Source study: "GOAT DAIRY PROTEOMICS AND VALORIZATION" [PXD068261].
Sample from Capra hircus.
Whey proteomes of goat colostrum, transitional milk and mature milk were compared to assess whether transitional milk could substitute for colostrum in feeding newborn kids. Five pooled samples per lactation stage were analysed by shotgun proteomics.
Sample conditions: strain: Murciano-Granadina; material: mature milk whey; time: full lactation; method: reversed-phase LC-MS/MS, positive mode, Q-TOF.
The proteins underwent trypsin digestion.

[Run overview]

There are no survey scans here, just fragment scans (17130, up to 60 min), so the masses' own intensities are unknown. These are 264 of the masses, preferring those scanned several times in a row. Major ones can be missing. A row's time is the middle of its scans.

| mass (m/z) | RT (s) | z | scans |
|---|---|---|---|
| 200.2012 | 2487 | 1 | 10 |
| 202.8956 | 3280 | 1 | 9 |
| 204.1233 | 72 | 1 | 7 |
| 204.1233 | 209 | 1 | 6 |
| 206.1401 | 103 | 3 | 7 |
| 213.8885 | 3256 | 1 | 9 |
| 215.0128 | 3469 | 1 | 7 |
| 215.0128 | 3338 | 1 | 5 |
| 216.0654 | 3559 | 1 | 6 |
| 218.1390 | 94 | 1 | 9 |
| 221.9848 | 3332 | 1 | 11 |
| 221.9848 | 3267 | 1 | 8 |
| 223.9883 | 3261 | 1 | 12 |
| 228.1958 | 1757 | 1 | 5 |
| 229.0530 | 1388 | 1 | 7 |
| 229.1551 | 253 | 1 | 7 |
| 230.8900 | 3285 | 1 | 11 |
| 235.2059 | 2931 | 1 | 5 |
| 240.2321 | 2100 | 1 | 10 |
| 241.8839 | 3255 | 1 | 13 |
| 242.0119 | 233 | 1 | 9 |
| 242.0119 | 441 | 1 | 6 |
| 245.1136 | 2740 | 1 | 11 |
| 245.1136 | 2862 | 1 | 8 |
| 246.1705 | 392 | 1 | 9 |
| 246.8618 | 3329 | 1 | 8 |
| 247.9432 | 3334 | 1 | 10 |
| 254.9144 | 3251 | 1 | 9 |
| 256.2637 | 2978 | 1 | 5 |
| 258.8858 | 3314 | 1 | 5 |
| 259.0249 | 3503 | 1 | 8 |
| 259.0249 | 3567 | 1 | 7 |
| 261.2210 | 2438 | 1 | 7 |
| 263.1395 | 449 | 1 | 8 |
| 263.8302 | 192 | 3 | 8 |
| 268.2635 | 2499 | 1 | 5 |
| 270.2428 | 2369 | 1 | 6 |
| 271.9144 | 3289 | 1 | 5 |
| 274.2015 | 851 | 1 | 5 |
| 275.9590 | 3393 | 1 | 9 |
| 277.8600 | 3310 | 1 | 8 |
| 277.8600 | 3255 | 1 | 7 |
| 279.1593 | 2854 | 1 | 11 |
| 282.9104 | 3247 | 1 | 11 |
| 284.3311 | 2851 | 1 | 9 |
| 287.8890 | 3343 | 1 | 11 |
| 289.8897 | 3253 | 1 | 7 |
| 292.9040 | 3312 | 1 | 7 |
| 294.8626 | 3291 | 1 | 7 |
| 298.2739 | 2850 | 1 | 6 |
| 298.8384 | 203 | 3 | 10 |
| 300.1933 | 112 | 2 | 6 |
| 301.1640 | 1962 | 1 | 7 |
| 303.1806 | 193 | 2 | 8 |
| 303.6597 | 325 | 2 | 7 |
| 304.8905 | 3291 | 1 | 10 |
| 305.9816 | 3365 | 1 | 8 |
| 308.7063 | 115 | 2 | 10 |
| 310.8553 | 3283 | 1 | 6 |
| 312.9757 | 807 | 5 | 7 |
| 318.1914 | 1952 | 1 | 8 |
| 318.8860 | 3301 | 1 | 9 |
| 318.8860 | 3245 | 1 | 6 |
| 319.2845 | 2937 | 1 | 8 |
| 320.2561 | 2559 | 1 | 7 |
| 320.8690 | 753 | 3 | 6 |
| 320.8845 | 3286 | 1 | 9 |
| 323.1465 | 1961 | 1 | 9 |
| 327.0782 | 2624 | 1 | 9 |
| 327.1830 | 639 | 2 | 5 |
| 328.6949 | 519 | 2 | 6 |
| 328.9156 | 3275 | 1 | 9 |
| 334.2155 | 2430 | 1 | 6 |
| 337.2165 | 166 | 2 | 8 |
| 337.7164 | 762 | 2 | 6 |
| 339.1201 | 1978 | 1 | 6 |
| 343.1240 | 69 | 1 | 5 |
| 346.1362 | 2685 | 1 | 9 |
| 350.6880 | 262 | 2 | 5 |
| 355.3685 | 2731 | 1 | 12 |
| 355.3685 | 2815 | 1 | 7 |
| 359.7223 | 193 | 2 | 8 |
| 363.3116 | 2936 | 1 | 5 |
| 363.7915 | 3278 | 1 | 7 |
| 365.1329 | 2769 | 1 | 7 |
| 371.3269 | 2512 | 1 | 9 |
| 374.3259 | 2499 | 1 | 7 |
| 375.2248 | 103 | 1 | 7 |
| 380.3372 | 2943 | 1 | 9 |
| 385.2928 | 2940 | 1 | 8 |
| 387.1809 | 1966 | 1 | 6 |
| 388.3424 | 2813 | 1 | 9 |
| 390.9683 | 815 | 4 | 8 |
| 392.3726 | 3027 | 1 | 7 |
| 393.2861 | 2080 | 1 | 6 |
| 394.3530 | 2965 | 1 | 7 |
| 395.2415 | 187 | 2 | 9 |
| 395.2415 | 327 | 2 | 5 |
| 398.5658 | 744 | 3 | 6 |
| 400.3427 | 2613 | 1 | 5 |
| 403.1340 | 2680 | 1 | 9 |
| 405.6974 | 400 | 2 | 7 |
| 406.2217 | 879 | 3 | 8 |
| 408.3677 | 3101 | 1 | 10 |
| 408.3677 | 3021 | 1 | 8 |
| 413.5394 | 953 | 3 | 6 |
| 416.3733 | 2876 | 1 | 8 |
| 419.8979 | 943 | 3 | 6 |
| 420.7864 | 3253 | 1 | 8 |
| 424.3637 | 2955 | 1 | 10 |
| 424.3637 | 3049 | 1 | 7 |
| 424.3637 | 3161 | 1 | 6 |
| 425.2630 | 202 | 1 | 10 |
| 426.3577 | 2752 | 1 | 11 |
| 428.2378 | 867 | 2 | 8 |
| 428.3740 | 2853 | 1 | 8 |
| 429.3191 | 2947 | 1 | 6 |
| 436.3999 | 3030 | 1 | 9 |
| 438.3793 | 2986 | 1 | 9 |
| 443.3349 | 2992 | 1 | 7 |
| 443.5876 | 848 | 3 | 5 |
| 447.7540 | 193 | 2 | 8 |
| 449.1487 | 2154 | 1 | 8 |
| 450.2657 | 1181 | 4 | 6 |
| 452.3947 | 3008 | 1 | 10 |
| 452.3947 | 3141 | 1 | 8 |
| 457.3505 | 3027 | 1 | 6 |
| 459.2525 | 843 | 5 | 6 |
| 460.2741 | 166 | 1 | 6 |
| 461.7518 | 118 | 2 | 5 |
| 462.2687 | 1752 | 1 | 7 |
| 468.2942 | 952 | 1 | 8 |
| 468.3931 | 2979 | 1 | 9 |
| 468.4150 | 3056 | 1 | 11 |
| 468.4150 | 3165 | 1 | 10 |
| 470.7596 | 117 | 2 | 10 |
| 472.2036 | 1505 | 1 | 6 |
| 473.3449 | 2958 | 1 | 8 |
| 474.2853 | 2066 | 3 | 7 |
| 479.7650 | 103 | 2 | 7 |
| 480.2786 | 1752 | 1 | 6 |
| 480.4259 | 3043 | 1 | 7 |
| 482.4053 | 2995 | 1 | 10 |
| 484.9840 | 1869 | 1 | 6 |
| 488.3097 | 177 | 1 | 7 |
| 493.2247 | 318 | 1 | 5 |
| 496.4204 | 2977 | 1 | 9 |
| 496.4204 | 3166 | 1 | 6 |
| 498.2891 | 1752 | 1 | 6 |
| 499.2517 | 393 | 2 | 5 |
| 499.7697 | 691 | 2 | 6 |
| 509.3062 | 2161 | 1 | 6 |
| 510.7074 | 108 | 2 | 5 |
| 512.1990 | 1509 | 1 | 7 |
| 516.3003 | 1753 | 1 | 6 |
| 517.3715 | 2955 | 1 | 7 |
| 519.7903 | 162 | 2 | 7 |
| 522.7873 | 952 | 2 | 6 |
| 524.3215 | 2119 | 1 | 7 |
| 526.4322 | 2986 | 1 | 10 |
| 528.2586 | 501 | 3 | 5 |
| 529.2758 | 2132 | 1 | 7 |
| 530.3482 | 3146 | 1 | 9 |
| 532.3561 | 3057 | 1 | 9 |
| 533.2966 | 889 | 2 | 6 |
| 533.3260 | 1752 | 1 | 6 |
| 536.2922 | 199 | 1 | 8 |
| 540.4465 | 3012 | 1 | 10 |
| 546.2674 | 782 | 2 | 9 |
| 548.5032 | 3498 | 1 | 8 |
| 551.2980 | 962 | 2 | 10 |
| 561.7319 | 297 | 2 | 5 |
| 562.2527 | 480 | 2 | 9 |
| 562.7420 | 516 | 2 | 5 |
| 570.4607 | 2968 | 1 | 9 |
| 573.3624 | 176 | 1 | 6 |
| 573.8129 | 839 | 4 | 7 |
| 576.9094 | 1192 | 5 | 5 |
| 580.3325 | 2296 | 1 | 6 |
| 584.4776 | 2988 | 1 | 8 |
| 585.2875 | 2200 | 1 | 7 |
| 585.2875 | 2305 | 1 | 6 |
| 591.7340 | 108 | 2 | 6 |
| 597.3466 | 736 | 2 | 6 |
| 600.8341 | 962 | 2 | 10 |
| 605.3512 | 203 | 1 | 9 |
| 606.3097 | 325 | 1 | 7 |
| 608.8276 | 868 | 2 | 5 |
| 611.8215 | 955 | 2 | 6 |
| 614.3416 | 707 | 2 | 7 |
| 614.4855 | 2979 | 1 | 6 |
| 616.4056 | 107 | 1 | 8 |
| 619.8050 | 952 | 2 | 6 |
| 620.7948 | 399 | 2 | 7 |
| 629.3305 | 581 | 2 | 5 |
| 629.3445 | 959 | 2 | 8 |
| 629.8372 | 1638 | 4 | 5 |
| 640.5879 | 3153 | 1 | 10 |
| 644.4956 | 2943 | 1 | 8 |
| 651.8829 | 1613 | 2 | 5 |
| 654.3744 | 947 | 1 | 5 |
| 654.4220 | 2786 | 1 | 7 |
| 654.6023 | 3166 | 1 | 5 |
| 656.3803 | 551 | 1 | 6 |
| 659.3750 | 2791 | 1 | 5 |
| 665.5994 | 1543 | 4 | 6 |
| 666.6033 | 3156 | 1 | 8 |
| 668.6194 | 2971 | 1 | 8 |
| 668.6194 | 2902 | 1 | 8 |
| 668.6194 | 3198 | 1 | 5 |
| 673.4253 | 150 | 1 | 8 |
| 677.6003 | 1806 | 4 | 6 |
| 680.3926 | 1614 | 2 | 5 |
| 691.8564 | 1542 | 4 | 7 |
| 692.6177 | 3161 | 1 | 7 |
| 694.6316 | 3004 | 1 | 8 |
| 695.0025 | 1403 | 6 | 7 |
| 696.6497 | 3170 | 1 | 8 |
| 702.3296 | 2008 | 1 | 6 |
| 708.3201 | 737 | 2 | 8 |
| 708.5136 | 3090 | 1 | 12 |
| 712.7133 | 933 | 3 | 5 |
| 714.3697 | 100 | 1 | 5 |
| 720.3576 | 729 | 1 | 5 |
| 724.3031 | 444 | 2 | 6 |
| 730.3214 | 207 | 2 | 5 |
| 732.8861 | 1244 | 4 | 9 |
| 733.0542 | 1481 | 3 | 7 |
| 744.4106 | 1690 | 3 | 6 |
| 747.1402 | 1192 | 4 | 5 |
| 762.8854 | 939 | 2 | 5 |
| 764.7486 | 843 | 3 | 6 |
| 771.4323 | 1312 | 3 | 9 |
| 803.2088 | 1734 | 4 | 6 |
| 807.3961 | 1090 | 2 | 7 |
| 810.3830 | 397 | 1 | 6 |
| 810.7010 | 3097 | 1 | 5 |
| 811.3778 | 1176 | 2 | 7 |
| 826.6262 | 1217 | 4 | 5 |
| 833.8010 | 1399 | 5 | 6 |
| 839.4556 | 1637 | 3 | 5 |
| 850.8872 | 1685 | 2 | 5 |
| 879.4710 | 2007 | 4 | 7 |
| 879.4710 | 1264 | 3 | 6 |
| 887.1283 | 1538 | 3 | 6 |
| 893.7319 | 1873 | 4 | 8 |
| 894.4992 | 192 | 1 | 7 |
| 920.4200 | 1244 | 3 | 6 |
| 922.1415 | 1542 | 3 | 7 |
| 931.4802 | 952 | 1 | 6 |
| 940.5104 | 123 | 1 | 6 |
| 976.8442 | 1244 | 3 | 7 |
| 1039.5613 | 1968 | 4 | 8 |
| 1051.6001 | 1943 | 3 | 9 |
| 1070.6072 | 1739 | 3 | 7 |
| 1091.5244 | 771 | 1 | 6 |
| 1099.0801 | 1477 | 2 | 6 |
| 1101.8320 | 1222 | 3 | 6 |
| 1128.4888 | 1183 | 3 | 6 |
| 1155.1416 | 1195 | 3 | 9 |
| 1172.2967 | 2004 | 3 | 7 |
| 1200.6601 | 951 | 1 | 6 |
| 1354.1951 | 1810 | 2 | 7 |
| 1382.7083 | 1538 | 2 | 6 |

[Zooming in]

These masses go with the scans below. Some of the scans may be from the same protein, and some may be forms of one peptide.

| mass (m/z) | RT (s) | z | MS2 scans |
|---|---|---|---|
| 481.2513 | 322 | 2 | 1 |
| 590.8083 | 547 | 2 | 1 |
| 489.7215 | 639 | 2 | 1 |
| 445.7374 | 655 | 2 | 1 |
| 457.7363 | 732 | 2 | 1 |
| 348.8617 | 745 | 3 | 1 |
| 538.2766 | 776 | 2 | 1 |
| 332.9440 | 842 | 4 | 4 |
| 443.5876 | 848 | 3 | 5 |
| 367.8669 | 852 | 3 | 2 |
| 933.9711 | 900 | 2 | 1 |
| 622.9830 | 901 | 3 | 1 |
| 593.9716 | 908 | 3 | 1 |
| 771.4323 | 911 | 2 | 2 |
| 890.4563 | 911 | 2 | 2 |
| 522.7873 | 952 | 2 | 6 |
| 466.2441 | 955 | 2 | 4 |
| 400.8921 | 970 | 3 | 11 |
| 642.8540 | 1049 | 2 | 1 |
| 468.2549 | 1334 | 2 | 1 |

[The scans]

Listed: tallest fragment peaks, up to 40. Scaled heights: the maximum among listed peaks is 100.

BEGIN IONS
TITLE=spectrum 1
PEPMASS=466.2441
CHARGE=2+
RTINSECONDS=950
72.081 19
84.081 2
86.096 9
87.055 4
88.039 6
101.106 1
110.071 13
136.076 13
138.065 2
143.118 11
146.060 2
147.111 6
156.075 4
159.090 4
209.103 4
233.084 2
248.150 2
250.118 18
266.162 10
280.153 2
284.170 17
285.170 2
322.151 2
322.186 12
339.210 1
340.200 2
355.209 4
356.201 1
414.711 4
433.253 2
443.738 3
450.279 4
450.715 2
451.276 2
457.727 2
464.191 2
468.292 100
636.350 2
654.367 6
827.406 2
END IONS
Candidate: NYWLAHK
Assignment confidence: 98%
Ions assigned: {"imm(K-NH3)": 84.08, "imm(L/I)": 86.10, "a1+": 87.06, "imm(K)": 101.11, "imm(H)": 110.07, "imm(Y)": 136.08, "y1+": 147.11, "imm(W)": 159.09, "internal AH": 209.10, "a2+": 250.12, "y2-H2O+": 266.16, "y2+": 284.17, "internal LAH": 322.19, "y3+": 355.21, "y4-H2O+": 450.28, "precursor-NH3++": 457.73, "b3+": 464.19, "y4+": 468.29, "y5+": 654.37}

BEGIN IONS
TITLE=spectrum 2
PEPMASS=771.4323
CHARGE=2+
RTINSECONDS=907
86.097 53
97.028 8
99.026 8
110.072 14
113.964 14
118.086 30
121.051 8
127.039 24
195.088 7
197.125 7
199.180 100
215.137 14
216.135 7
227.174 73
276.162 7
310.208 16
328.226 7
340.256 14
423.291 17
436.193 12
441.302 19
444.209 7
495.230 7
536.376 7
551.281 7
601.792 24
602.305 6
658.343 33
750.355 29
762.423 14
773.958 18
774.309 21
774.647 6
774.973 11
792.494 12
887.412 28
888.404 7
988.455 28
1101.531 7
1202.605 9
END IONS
Candidate: LILTLTHGSAVC[Carbamidomethyl]TR
Assignment confidence: 99%
Ions assigned: {"imm(L/I)": 86.10, "imm(H)": 110.07, "internal HG": 195.09, "a2+": 199.18, "internal LT": 215.14, "b2+": 227.17, "y2+": 276.16, "b3+": 340.26, "b4-H2O+": 423.29, "y3+": 436.19, "b4+": 441.30, "y8++": 444.21, "b5-H2O+": 536.38, "y10++": 551.28, "y11++": 601.79, "y12++": 658.34, "y7+": 750.36, "precursor-H2O++": 762.42, "b7+": 792.49, "y8+": 887.41, "y9+": 988.46, "y10+": 1101.53, "y11+": 1202.61}

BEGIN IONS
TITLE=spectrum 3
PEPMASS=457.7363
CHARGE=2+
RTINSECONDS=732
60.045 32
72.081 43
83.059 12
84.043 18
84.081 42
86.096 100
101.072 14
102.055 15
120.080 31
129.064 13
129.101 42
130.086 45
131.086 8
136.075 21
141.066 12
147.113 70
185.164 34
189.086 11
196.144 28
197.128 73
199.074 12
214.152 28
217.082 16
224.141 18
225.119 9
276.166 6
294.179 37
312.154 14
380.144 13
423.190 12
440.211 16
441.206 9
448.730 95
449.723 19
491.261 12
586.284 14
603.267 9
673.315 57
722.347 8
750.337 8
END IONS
Candidate: QLSEYFK
Assignment confidence: 98%
Ions assigned: {"imm(S)": 60.05, "imm(E-H2O)": 84.04, "imm(K-NH3)": 84.08, "imm(L/I)": 86.10, "a1+": 101.07, "imm(E)": 102.06, "imm(F)": 120.08, "y1-H2O+": 129.10, "y1-NH3+": 130.09, "imm(Y)": 136.08, "y1+": 147.11, "internal SE-CO": 189.09, "a2+": 214.15, "internal SE": 217.08, "b2-H2O+": 224.14, "b2-NH3+": 225.12, "y2+": 294.18, "b3-NH3+": 312.15, "internal SEY": 380.14, "b4-H2O+": 440.21, "b4-NH3+": 441.21, "precursor-H2O++": 448.73, "y4+": 586.28, "b5-H2O+": 603.27, "y5+": 673.32, "b6-H2O+": 750.34}

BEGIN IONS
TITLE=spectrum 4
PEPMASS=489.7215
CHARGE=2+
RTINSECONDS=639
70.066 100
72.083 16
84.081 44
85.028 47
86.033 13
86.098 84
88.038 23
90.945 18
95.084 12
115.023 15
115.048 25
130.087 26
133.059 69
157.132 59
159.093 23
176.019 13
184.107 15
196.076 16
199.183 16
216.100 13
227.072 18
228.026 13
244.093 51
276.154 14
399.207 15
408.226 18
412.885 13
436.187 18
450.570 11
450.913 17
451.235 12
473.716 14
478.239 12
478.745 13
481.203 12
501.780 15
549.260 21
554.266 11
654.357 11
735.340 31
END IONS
Candidate: DQWLC[Carbamidomethyl]EK
Assignment confidence: 95%
Ions assigned: {"imm(K-NH3)": 84.08, "imm(L/I)": 86.10, "a1+": 88.04, "y1-NH3+": 130.09, "imm(W)": 159.09, "a2+": 216.10, "b2+": 244.09, "y2+": 276.15, "y3+": 436.19, "precursor-NH3++": 481.20, "y4+": 549.26, "y5+": 735.34}

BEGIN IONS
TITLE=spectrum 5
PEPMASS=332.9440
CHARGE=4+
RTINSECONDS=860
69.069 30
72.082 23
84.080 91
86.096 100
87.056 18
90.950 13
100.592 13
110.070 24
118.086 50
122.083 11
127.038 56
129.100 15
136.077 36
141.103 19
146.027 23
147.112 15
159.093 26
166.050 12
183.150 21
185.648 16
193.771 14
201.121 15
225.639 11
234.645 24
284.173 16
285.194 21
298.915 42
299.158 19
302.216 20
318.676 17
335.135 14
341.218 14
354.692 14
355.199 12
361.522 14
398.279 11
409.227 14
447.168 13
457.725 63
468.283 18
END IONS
Candidate: KVGINYWLAHK
Assignment confidence: 95%
Ions assigned: {"imm(V)": 72.08, "imm(K-NH3)": 84.08, "imm(L/I)": 86.10, "imm(N)": 87.06, "imm(H)": 110.07, "imm(Y)": 136.08, "y1+": 147.11, "imm(W)": 159.09, "y4++": 234.65, "y2+": 284.17, "b3+": 285.19, "b4+": 398.28, "y6++": 409.23, "y7-NH3++": 457.73}

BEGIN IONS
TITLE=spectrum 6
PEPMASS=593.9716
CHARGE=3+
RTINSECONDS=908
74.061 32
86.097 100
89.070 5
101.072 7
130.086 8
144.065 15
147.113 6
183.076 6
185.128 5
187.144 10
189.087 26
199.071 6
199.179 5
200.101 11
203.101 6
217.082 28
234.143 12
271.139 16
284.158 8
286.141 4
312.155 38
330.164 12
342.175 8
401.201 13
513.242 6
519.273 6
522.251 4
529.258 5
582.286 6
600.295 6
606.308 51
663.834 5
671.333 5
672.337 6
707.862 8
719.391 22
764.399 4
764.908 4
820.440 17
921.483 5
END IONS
Candidate: DTIAQAASTTTISDAVSK
Assignment confidence: 99%
Ions assigned: {"y1++": 74.06, "imm(L/I)": 86.10, "imm(Q)": 101.07, "y1-NH3+": 130.09, "y1+": 147.11, "internal IA": 185.13, "a2+": 189.09, "b2-H2O+": 199.07, "internal AQ": 200.10, "internal TT": 203.10, "b2+": 217.08, "y2+": 234.14, "internal AQA": 271.14, "internal DAV": 286.14, "b3-H2O+": 312.16, "b3+": 330.16, "internal AQAA": 342.18, "b4+": 401.20, "y5+": 519.27, "b5+": 529.26, "b6-H2O+": 582.29, "b6+": 600.30, "y6+": 606.31, "b7+": 671.33, "y7+": 719.39, "y8+": 820.44, "y9+": 921.48}

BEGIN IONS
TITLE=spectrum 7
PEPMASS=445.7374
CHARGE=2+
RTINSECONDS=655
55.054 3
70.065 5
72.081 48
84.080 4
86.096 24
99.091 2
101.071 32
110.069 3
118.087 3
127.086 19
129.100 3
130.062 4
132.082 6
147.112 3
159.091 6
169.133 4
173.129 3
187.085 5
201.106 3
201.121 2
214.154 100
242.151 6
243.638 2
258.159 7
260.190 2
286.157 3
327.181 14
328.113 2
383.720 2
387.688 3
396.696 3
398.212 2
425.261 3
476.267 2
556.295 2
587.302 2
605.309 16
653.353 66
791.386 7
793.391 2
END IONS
Candidate: VWEESLK
Assignment confidence: 85%
Alternative assignments: something unlisted (15%)
Ions assigned: {"imm(V)": 72.08, "imm(K-NH3)": 84.08, "imm(L/I)": 86.10, "y1-H2O+": 129.10, "y1+": 147.11, "imm(W)": 159.09, "a2+": 258.16, "y6-NH3++": 387.69, "y4+": 476.27, "y5-H2O+": 587.30, "y5+": 605.31, "y6+": 791.39}

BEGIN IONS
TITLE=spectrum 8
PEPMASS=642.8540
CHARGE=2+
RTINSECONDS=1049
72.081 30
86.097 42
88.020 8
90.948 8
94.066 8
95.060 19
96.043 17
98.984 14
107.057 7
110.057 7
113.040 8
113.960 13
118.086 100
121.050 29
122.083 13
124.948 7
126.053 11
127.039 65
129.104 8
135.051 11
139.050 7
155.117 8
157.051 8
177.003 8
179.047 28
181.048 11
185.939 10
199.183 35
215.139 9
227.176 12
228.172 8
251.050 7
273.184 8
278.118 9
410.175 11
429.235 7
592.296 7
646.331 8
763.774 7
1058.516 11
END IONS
Candidate: not identified

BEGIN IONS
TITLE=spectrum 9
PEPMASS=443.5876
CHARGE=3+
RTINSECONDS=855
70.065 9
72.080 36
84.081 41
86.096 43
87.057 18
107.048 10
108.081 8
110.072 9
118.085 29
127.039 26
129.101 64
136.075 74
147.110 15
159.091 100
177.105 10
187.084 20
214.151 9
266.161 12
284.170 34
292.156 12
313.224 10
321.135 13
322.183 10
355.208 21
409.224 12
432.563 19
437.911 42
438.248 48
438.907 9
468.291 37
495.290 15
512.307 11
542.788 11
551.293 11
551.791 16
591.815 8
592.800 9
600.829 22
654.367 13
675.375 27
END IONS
The same neutral mass as scan 5, at another charge and at about the same time. The peaks in common include that scan's y1+, y2+ and y6++.
Candidate: KVGINYWLAHK
Assignment confidence: 99%
Ions assigned: {"imm(V)": 72.08, "imm(K-NH3)": 84.08, "imm(L/I)": 86.10, "imm(H)": 110.07, "y1-H2O+": 129.10, "imm(Y)": 136.08, "y1+": 147.11, "imm(W)": 159.09, "y2-H2O+": 266.16, "y2+": 284.17, "y3+": 355.21, "y6++": 409.22, "precursor-NH3+++": 437.91, "precursor-NH3+++ M+1": 438.25, "y4+": 468.29, "b5-NH3+": 495.29, "b5+": 512.31, "y9-NH3++": 542.79, "y9++": 551.29, "b10++": 591.82, "y10++": 600.83, "y5+": 654.37, "b6+": 675.38}

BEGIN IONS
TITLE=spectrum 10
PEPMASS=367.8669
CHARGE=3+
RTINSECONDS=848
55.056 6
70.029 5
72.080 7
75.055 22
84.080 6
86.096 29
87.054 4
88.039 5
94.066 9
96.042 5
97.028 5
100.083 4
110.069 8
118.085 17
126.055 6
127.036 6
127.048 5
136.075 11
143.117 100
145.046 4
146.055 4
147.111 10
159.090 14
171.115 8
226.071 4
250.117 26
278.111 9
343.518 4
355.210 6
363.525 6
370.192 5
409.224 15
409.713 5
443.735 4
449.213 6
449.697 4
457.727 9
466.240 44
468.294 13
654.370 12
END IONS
Compared with scan 1, this peptide measures about 170.11 Da heavier. Recurring here: scan 1's y1+, y3+, y4+ and y5+.
Candidate: GINYWLAHK
Assignment confidence: 99%
Ions assigned: {"imm(K-NH3)": 84.08, "imm(L/I)": 86.10, "imm(N)": 87.05, "imm(H)": 110.07, "imm(Y)": 136.08, "a2+": 143.12, "y1+": 147.11, "imm(W)": 159.09, "b2+": 171.12, "y3+": 355.21, "y6++": 409.22, "y7-NH3++": 457.73, "y7++": 466.24, "y4+": 468.29, "y5+": 654.37}

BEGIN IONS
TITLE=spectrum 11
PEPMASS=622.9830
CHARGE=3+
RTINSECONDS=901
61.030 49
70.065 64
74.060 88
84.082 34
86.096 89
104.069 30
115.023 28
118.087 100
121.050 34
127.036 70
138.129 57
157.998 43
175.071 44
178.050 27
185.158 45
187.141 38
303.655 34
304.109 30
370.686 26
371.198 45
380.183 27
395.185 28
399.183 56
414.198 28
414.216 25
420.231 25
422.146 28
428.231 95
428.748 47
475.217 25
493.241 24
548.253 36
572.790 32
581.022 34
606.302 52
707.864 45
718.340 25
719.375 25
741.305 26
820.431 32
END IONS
Relative to scan 6, this peptide measures about 87.03 Da heavier. The peaks in common include scan 6's y1++, y6+ and y8+. Moved by the same mass: scan 6's b2+ to 304.11 (b3+ here).
Candidate: SDTIAQAASTTTISDAVSK
Assignment confidence: 60%
Alternative assignments: something unlisted (40%)
Ions assigned: {"y1++": 74.06, "imm(L/I)": 86.10, "a2+": 175.07, "y6++": 303.66, "b3+": 304.11, "b4-H2O+": 399.18, "y6+": 606.30, "y8+": 820.43}

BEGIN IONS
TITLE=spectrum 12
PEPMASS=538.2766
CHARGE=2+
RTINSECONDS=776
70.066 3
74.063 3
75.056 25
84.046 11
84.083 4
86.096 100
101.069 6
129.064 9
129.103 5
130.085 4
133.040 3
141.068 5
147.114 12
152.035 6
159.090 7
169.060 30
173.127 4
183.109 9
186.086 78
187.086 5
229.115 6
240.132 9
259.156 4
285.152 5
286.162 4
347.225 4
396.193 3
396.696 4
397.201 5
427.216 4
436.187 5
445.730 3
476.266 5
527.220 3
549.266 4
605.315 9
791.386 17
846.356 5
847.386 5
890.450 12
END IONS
Against scan 7, this peptide measures about 185.08 Da heavier. Recurring here: scan 7's y1+, y4+, y5+ and y6+.
Candidate: GQVWEESLK
Assignment confidence: 99%
Ions assigned: {"imm(L/I)": 86.10, "imm(Q)": 101.07, "y1-H2O+": 129.10, "y1-NH3+": 130.09, "y1+": 147.11, "imm(W)": 159.09, "b2-NH3+": 169.06, "b2+": 186.09, "b3+": 285.15, "y3+": 347.23, "y6++": 396.19, "y7++": 445.73, "y4+": 476.27, "y5+": 605.32, "y6+": 791.39, "y7+": 890.45}

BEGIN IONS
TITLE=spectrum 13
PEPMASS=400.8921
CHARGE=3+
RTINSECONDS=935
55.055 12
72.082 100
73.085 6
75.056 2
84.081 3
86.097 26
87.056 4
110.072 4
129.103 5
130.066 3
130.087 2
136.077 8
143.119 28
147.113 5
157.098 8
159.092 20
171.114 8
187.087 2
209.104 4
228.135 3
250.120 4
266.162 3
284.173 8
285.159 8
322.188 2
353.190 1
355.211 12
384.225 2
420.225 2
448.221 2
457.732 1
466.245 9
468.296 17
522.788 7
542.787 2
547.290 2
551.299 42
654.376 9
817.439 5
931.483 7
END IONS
Relative to scan 10, this peptide measures about 99.08 Da heavier. Recurring here: that scan's y1+, y3+, y4+, y5+ and y7++.
Candidate: VGINYWLAHK
Assignment confidence: 99%
Ions assigned: {"imm(V)": 72.08, "imm(V) M+1": 73.09, "imm(K-NH3)": 84.08, "imm(L/I)": 86.10, "imm(N)": 87.06, "imm(H)": 110.07, "a2+": 129.10, "y1-NH3+": 130.09, "imm(Y)": 136.08, "internal GI-CO": 143.12, "y1+": 147.11, "b2+": 157.10, "imm(W)": 159.09, "internal GI": 171.11, "internal AH": 209.10, "internal IN": 228.14, "y2-H2O+": 266.16, "y2+": 284.17, "internal GIN": 285.16, "internal LAH": 322.19, "y3+": 355.21, "b4+": 384.23, "internal GINY": 448.22, "y7-NH3++": 457.73, "y7++": 466.25, "y4+": 468.30, "y8++": 522.79, "y9-NH3++": 542.79, "b5+": 547.29, "y9++": 551.30, "y5+": 654.38, "y6+": 817.44, "y7+": 931.48}

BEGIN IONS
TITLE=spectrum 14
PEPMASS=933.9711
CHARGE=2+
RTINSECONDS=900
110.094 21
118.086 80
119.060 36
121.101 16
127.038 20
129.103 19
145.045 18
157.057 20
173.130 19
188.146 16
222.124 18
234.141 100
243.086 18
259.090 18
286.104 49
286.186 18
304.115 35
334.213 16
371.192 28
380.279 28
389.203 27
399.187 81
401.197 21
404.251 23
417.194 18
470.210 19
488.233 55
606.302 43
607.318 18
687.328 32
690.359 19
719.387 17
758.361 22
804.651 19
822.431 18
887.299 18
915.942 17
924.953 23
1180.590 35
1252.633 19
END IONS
Against scan 6, this peptide measures about 87.03 Da heavier. Recurring here: that scan's y2+, y6+ and y7+. Moved by the same mass: scan 6's b2+ to 304.12 (b3+ here), b3+ to 417.19 (b4+ here), b4+ to 488.23 (b5+ here), b6+ to 687.33 (b7+ here), b7+ to 758.36 (b8+ here).
Candidate: SDTIAQAASTTTISDAVSK
Assignment confidence: 99%
Ions assigned: {"y2+": 234.14, "b3-H2O+": 286.10, "b3+": 304.12, "a4+": 389.20, "b4-H2O+": 399.19, "internal DTIA": 401.20, "y4+": 404.25, "b4+": 417.19, "b5+": 488.23, "y6+": 606.30, "b7+": 687.33, "y14++": 690.36, "y7+": 719.39, "b8+": 758.36, "precursor-H2O++": 924.95, "y12+": 1180.59}

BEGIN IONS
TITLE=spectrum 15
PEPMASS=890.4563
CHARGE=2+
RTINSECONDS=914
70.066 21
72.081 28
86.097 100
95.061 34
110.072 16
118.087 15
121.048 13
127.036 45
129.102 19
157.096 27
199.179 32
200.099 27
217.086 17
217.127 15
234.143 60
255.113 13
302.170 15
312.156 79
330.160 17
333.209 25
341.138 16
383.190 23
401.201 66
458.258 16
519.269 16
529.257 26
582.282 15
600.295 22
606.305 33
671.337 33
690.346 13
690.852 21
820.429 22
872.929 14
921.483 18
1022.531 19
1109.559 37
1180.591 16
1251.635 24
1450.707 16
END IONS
Same neutral mass as scan 6, in a different charge state and at about the same time. Recurring here: scan 6's b5+, b6+, b7+, y2+, y5+, y6+, y8+ and y9+.
Candidate: DTIAQAASTTTISDAVSK
Assignment confidence: 99%
Ions assigned: {"imm(V)": 72.08, "imm(L/I)": 86.10, "y1-H2O+": 129.10, "internal AQ": 200.10, "b2+": 217.09, "y2+": 234.14, "a3+": 302.17, "b3-H2O+": 312.16, "b3+": 330.16, "y3+": 333.21, "b4-H2O+": 383.19, "b4+": 401.20, "y5+": 519.27, "b5+": 529.26, "b6-H2O+": 582.28, "b6+": 600.30, "y6+": 606.31, "b7+": 671.34, "y14++": 690.35, "y14++ M+1": 690.85, "y8+": 820.43, "y9+": 921.48, "y10+": 1022.53, "y11+": 1109.56, "y12+": 1180.59, "y13+": 1251.64, "y15+": 1450.71}

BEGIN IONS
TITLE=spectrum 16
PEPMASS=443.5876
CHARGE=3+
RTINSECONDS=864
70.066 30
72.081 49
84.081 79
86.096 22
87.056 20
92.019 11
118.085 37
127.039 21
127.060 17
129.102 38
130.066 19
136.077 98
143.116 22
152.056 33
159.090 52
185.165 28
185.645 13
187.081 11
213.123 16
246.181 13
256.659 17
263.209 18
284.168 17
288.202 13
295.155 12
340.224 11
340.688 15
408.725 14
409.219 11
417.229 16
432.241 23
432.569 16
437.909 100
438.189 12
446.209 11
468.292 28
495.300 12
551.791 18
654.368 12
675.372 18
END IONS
Candidate: KVGINYWLAHK
Assignment confidence: 35%
Alternative assignments: something unlisted (65%)
Ions assigned: {"imm(V)": 72.08, "imm(K-NH3)": 84.08, "imm(L/I)": 86.10, "imm(N)": 87.06, "y1-H2O+": 129.10, "imm(Y)": 136.08, "imm(W)": 159.09, "b5++": 256.66, "y2+": 284.17, "y6++": 409.22, "precursor-NH3+++": 437.91, "y4+": 468.29, "b5-NH3+": 495.30, "y5+": 654.37, "b6+": 675.37}

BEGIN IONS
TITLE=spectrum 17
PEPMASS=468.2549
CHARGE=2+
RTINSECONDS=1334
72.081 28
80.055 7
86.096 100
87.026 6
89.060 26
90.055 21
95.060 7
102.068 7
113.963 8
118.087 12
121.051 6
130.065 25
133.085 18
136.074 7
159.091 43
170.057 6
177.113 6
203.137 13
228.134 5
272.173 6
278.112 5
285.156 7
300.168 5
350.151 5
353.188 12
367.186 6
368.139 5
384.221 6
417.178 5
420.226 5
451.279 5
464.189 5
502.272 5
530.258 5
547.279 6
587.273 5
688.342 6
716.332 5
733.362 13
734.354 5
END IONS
Relative to scan 13, the neutral mass is about 265.16 Da lighter. Recurring here: scan 13's b4+ and b5+. Moved by the same mass: that scan's y3+ to 90.06 (y1+ here), y4+ to 203.14 (y2+ here).
Candidate: VGINYWLA
Assignment confidence: 95%
Ions assigned: {"imm(V)": 72.08, "imm(L/I)": 86.10, "y1+": 90.06, "imm(Y)": 136.07, "imm(W)": 159.09, "y2+": 203.14, "internal IN": 228.13, "internal WL-CO": 272.17, "internal NY": 278.11, "internal WL": 300.17, "b4+": 384.22, "internal NYW": 464.19, "b5-NH3+": 530.26, "b5+": 547.28, "b6-NH3+": 716.33, "b6+": 733.36}

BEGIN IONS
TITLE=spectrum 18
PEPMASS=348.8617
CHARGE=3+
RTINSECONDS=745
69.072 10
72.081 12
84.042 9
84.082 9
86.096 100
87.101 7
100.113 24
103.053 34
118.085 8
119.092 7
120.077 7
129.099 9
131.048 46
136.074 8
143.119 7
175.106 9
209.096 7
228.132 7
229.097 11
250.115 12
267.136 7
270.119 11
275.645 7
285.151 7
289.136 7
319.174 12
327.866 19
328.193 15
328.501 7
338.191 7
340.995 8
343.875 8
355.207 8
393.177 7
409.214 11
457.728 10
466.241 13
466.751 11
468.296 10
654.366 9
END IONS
Compared with scan 10, the neutral mass is about 57.02 Da lighter. Recurring here: scan 10's y3+, y4+, y5+, y6++ and y7++.
Candidate: INYWLAHK
Assignment confidence: 98%
Ions assigned: {"imm(K-NH3)": 84.08, "imm(L/I)": 86.10, "imm(L/I) M+1": 87.10, "imm(Y)": 136.07, "b2+": 228.13, "y5-NH3++": 319.17, "y3+": 355.21, "y6++": 409.21, "y7-NH3++": 457.73, "y7++": 466.24, "y4+": 468.30, "y5+": 654.37}

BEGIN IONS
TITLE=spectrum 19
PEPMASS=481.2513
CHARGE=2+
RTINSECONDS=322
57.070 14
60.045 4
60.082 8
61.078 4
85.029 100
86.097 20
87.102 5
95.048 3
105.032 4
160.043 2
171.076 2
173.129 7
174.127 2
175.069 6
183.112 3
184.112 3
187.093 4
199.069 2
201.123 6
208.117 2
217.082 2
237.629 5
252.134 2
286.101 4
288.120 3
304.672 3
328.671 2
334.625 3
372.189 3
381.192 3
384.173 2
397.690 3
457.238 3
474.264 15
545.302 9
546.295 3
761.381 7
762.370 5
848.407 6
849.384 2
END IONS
Candidate: LSSEAPTTR
Assignment confidence: 98%
Ions assigned: {"imm(S)": 60.05, "imm(L/I)": 86.10, "a2+": 173.13, "b2-H2O+": 183.11, "b2+": 201.12, "internal SEA": 288.12, "y6-H2O++": 328.67, "y7-H2O++": 372.19, "y7++": 381.19, "y4-NH3+": 457.24, "y4+": 474.26, "y5+": 545.30, "y7+": 761.38, "y8+": 848.41}

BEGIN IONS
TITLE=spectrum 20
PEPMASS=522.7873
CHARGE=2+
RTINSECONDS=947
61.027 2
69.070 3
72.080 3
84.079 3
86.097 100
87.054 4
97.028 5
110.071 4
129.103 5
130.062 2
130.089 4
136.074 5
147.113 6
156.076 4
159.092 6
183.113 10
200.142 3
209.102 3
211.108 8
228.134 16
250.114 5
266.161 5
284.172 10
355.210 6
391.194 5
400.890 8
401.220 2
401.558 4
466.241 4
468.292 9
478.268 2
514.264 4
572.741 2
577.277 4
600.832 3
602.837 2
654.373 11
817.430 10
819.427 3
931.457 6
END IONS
The same neutral mass as scan 18, in a different charge state, but 3 min later. Recurring here: scan 18's b2+, y3+, y4+, y5+ and y7++.
Candidate: INYWLAHK
Assignment confidence: 99%
Ions assigned: {"imm(L/I)": 86.10, "imm(N)": 87.05, "imm(H)": 110.07, "y1-H2O+": 129.10, "y1-NH3+": 130.09, "imm(Y)": 136.07, "y1+": 147.11, "imm(W)": 159.09, "a2+": 200.14, "internal AH": 209.10, "b2-NH3+": 211.11, "b2+": 228.13, "y2-H2O+": 266.16, "y2+": 284.17, "y3+": 355.21, "b3+": 391.19, "y7++": 466.24, "y4+": 468.29, "precursor-NH3++": 514.26, "b4+": 577.28, "y5+": 654.37, "y6+": 817.43}

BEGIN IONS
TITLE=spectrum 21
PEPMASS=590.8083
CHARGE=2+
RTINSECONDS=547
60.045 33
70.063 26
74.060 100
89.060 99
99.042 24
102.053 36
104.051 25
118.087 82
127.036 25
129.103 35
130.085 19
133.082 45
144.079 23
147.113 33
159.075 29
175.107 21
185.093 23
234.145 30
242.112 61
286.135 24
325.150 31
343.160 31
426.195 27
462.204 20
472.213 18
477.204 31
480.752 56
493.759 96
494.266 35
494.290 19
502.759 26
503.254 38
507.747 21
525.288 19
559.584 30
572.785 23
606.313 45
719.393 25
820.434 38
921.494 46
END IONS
Compared with scan 6, this peptide measures about 599.29 Da lighter. The peaks in common include scan 6's y1+, y2+, y6+, y7+, y8+ and y9+.
Candidate: ASTTTISDAVSK
Assignment confidence: 99%
Ions assigned: {"imm(S)": 60.05, "imm(T)": 74.06, "y1-H2O+": 129.10, "y1-NH3+": 130.09, "y1+": 147.11, "b2+": 159.08, "y2+": 234.15, "b3-H2O+": 242.11, "b4-H2O+": 343.16, "y10-H2O++": 502.76, "y10-NH3++": 503.25, "y6+": 606.31, "y7+": 719.39, "y8+": 820.43, "y9+": 921.49}

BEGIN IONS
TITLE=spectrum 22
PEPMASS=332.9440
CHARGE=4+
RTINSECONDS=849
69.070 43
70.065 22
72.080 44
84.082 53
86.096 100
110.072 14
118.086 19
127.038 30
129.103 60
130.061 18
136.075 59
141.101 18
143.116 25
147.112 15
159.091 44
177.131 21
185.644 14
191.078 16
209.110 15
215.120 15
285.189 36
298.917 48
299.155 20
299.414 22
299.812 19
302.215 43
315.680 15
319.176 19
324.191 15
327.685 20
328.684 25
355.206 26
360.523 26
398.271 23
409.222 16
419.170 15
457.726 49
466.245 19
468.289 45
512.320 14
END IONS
Same precursor as scan 5 and at about the same time. Recurring here: that scan's b3+, b4+, y1+ and y6++.
Candidate: KVGINYWLAHK
Assignment confidence: 99%
Ions assigned: {"imm(V)": 72.08, "imm(L/I)": 86.10, "imm(H)": 110.07, "imm(Y)": 136.08, "y1+": 147.11, "imm(W)": 159.09, "b3+": 285.19, "y5-NH3++": 319.18, "y5++": 327.69, "precursor-NH3++++": 328.68, "y3+": 355.21, "b4+": 398.27, "y6++": 409.22, "y7-NH3++": 457.73, "y7++": 466.25, "y4+": 468.29, "b5+": 512.32}

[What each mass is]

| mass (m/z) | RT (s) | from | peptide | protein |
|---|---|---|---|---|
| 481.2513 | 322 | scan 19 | LSSEAPTTR | LPO |
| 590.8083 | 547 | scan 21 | ASTTTISDAVSK | LPO |
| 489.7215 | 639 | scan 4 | DQWLC[Carbamidomethyl]EK | LALBA |
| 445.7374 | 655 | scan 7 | VWEESLK | LPO |
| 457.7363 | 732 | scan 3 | QLSEYFK | LPO |
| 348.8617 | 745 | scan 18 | INYWLAHK | LALBA |
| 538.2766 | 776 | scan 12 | GQVWEESLK | LPO |
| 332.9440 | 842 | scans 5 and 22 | KVGINYWLAHK | LALBA |
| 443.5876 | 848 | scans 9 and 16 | KVGINYWLAHK | LALBA |
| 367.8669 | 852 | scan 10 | GINYWLAHK | LALBA |
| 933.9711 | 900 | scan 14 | SDTIAQAASTTTISDAVSK | LPO |
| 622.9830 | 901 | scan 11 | SDTIAQAASTTTISDAVSK (uncertain) | LPO, if the peptide is right |
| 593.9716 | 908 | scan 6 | DTIAQAASTTTISDAVSK | LPO |
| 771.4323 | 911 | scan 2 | LILTLTHGSAVC[Carbamidomethyl]TR | H-FABP |
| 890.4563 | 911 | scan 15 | DTIAQAASTTTISDAVSK | LPO |
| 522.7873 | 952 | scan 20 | INYWLAHK | LALBA |
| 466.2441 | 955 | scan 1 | NYWLAHK | LALBA |
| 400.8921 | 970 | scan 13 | VGINYWLAHK | LALBA |
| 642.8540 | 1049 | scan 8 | not assigned | - |
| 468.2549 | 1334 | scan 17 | VGINYWLA | LALBA |

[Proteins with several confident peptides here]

- Scans 1, 4, 5, 9, 10, 13, 17, 18, 20 and 22: 7 peptides of Alpha-lactalbumin (LALBA, P00712). These scans cover residues 117-127 and 135-141 of its 142 residues. Scan 16 may belong here too.
- Scans 3, 6, 7, 12, 14, 15, 19 and 21: 7 peptides of Lactoperoxidase (LPO, A0A452E9Y6). These scans cover residues 22-40, 60-75 and 88-96 of its 712 residues. Scan 11 may belong here too.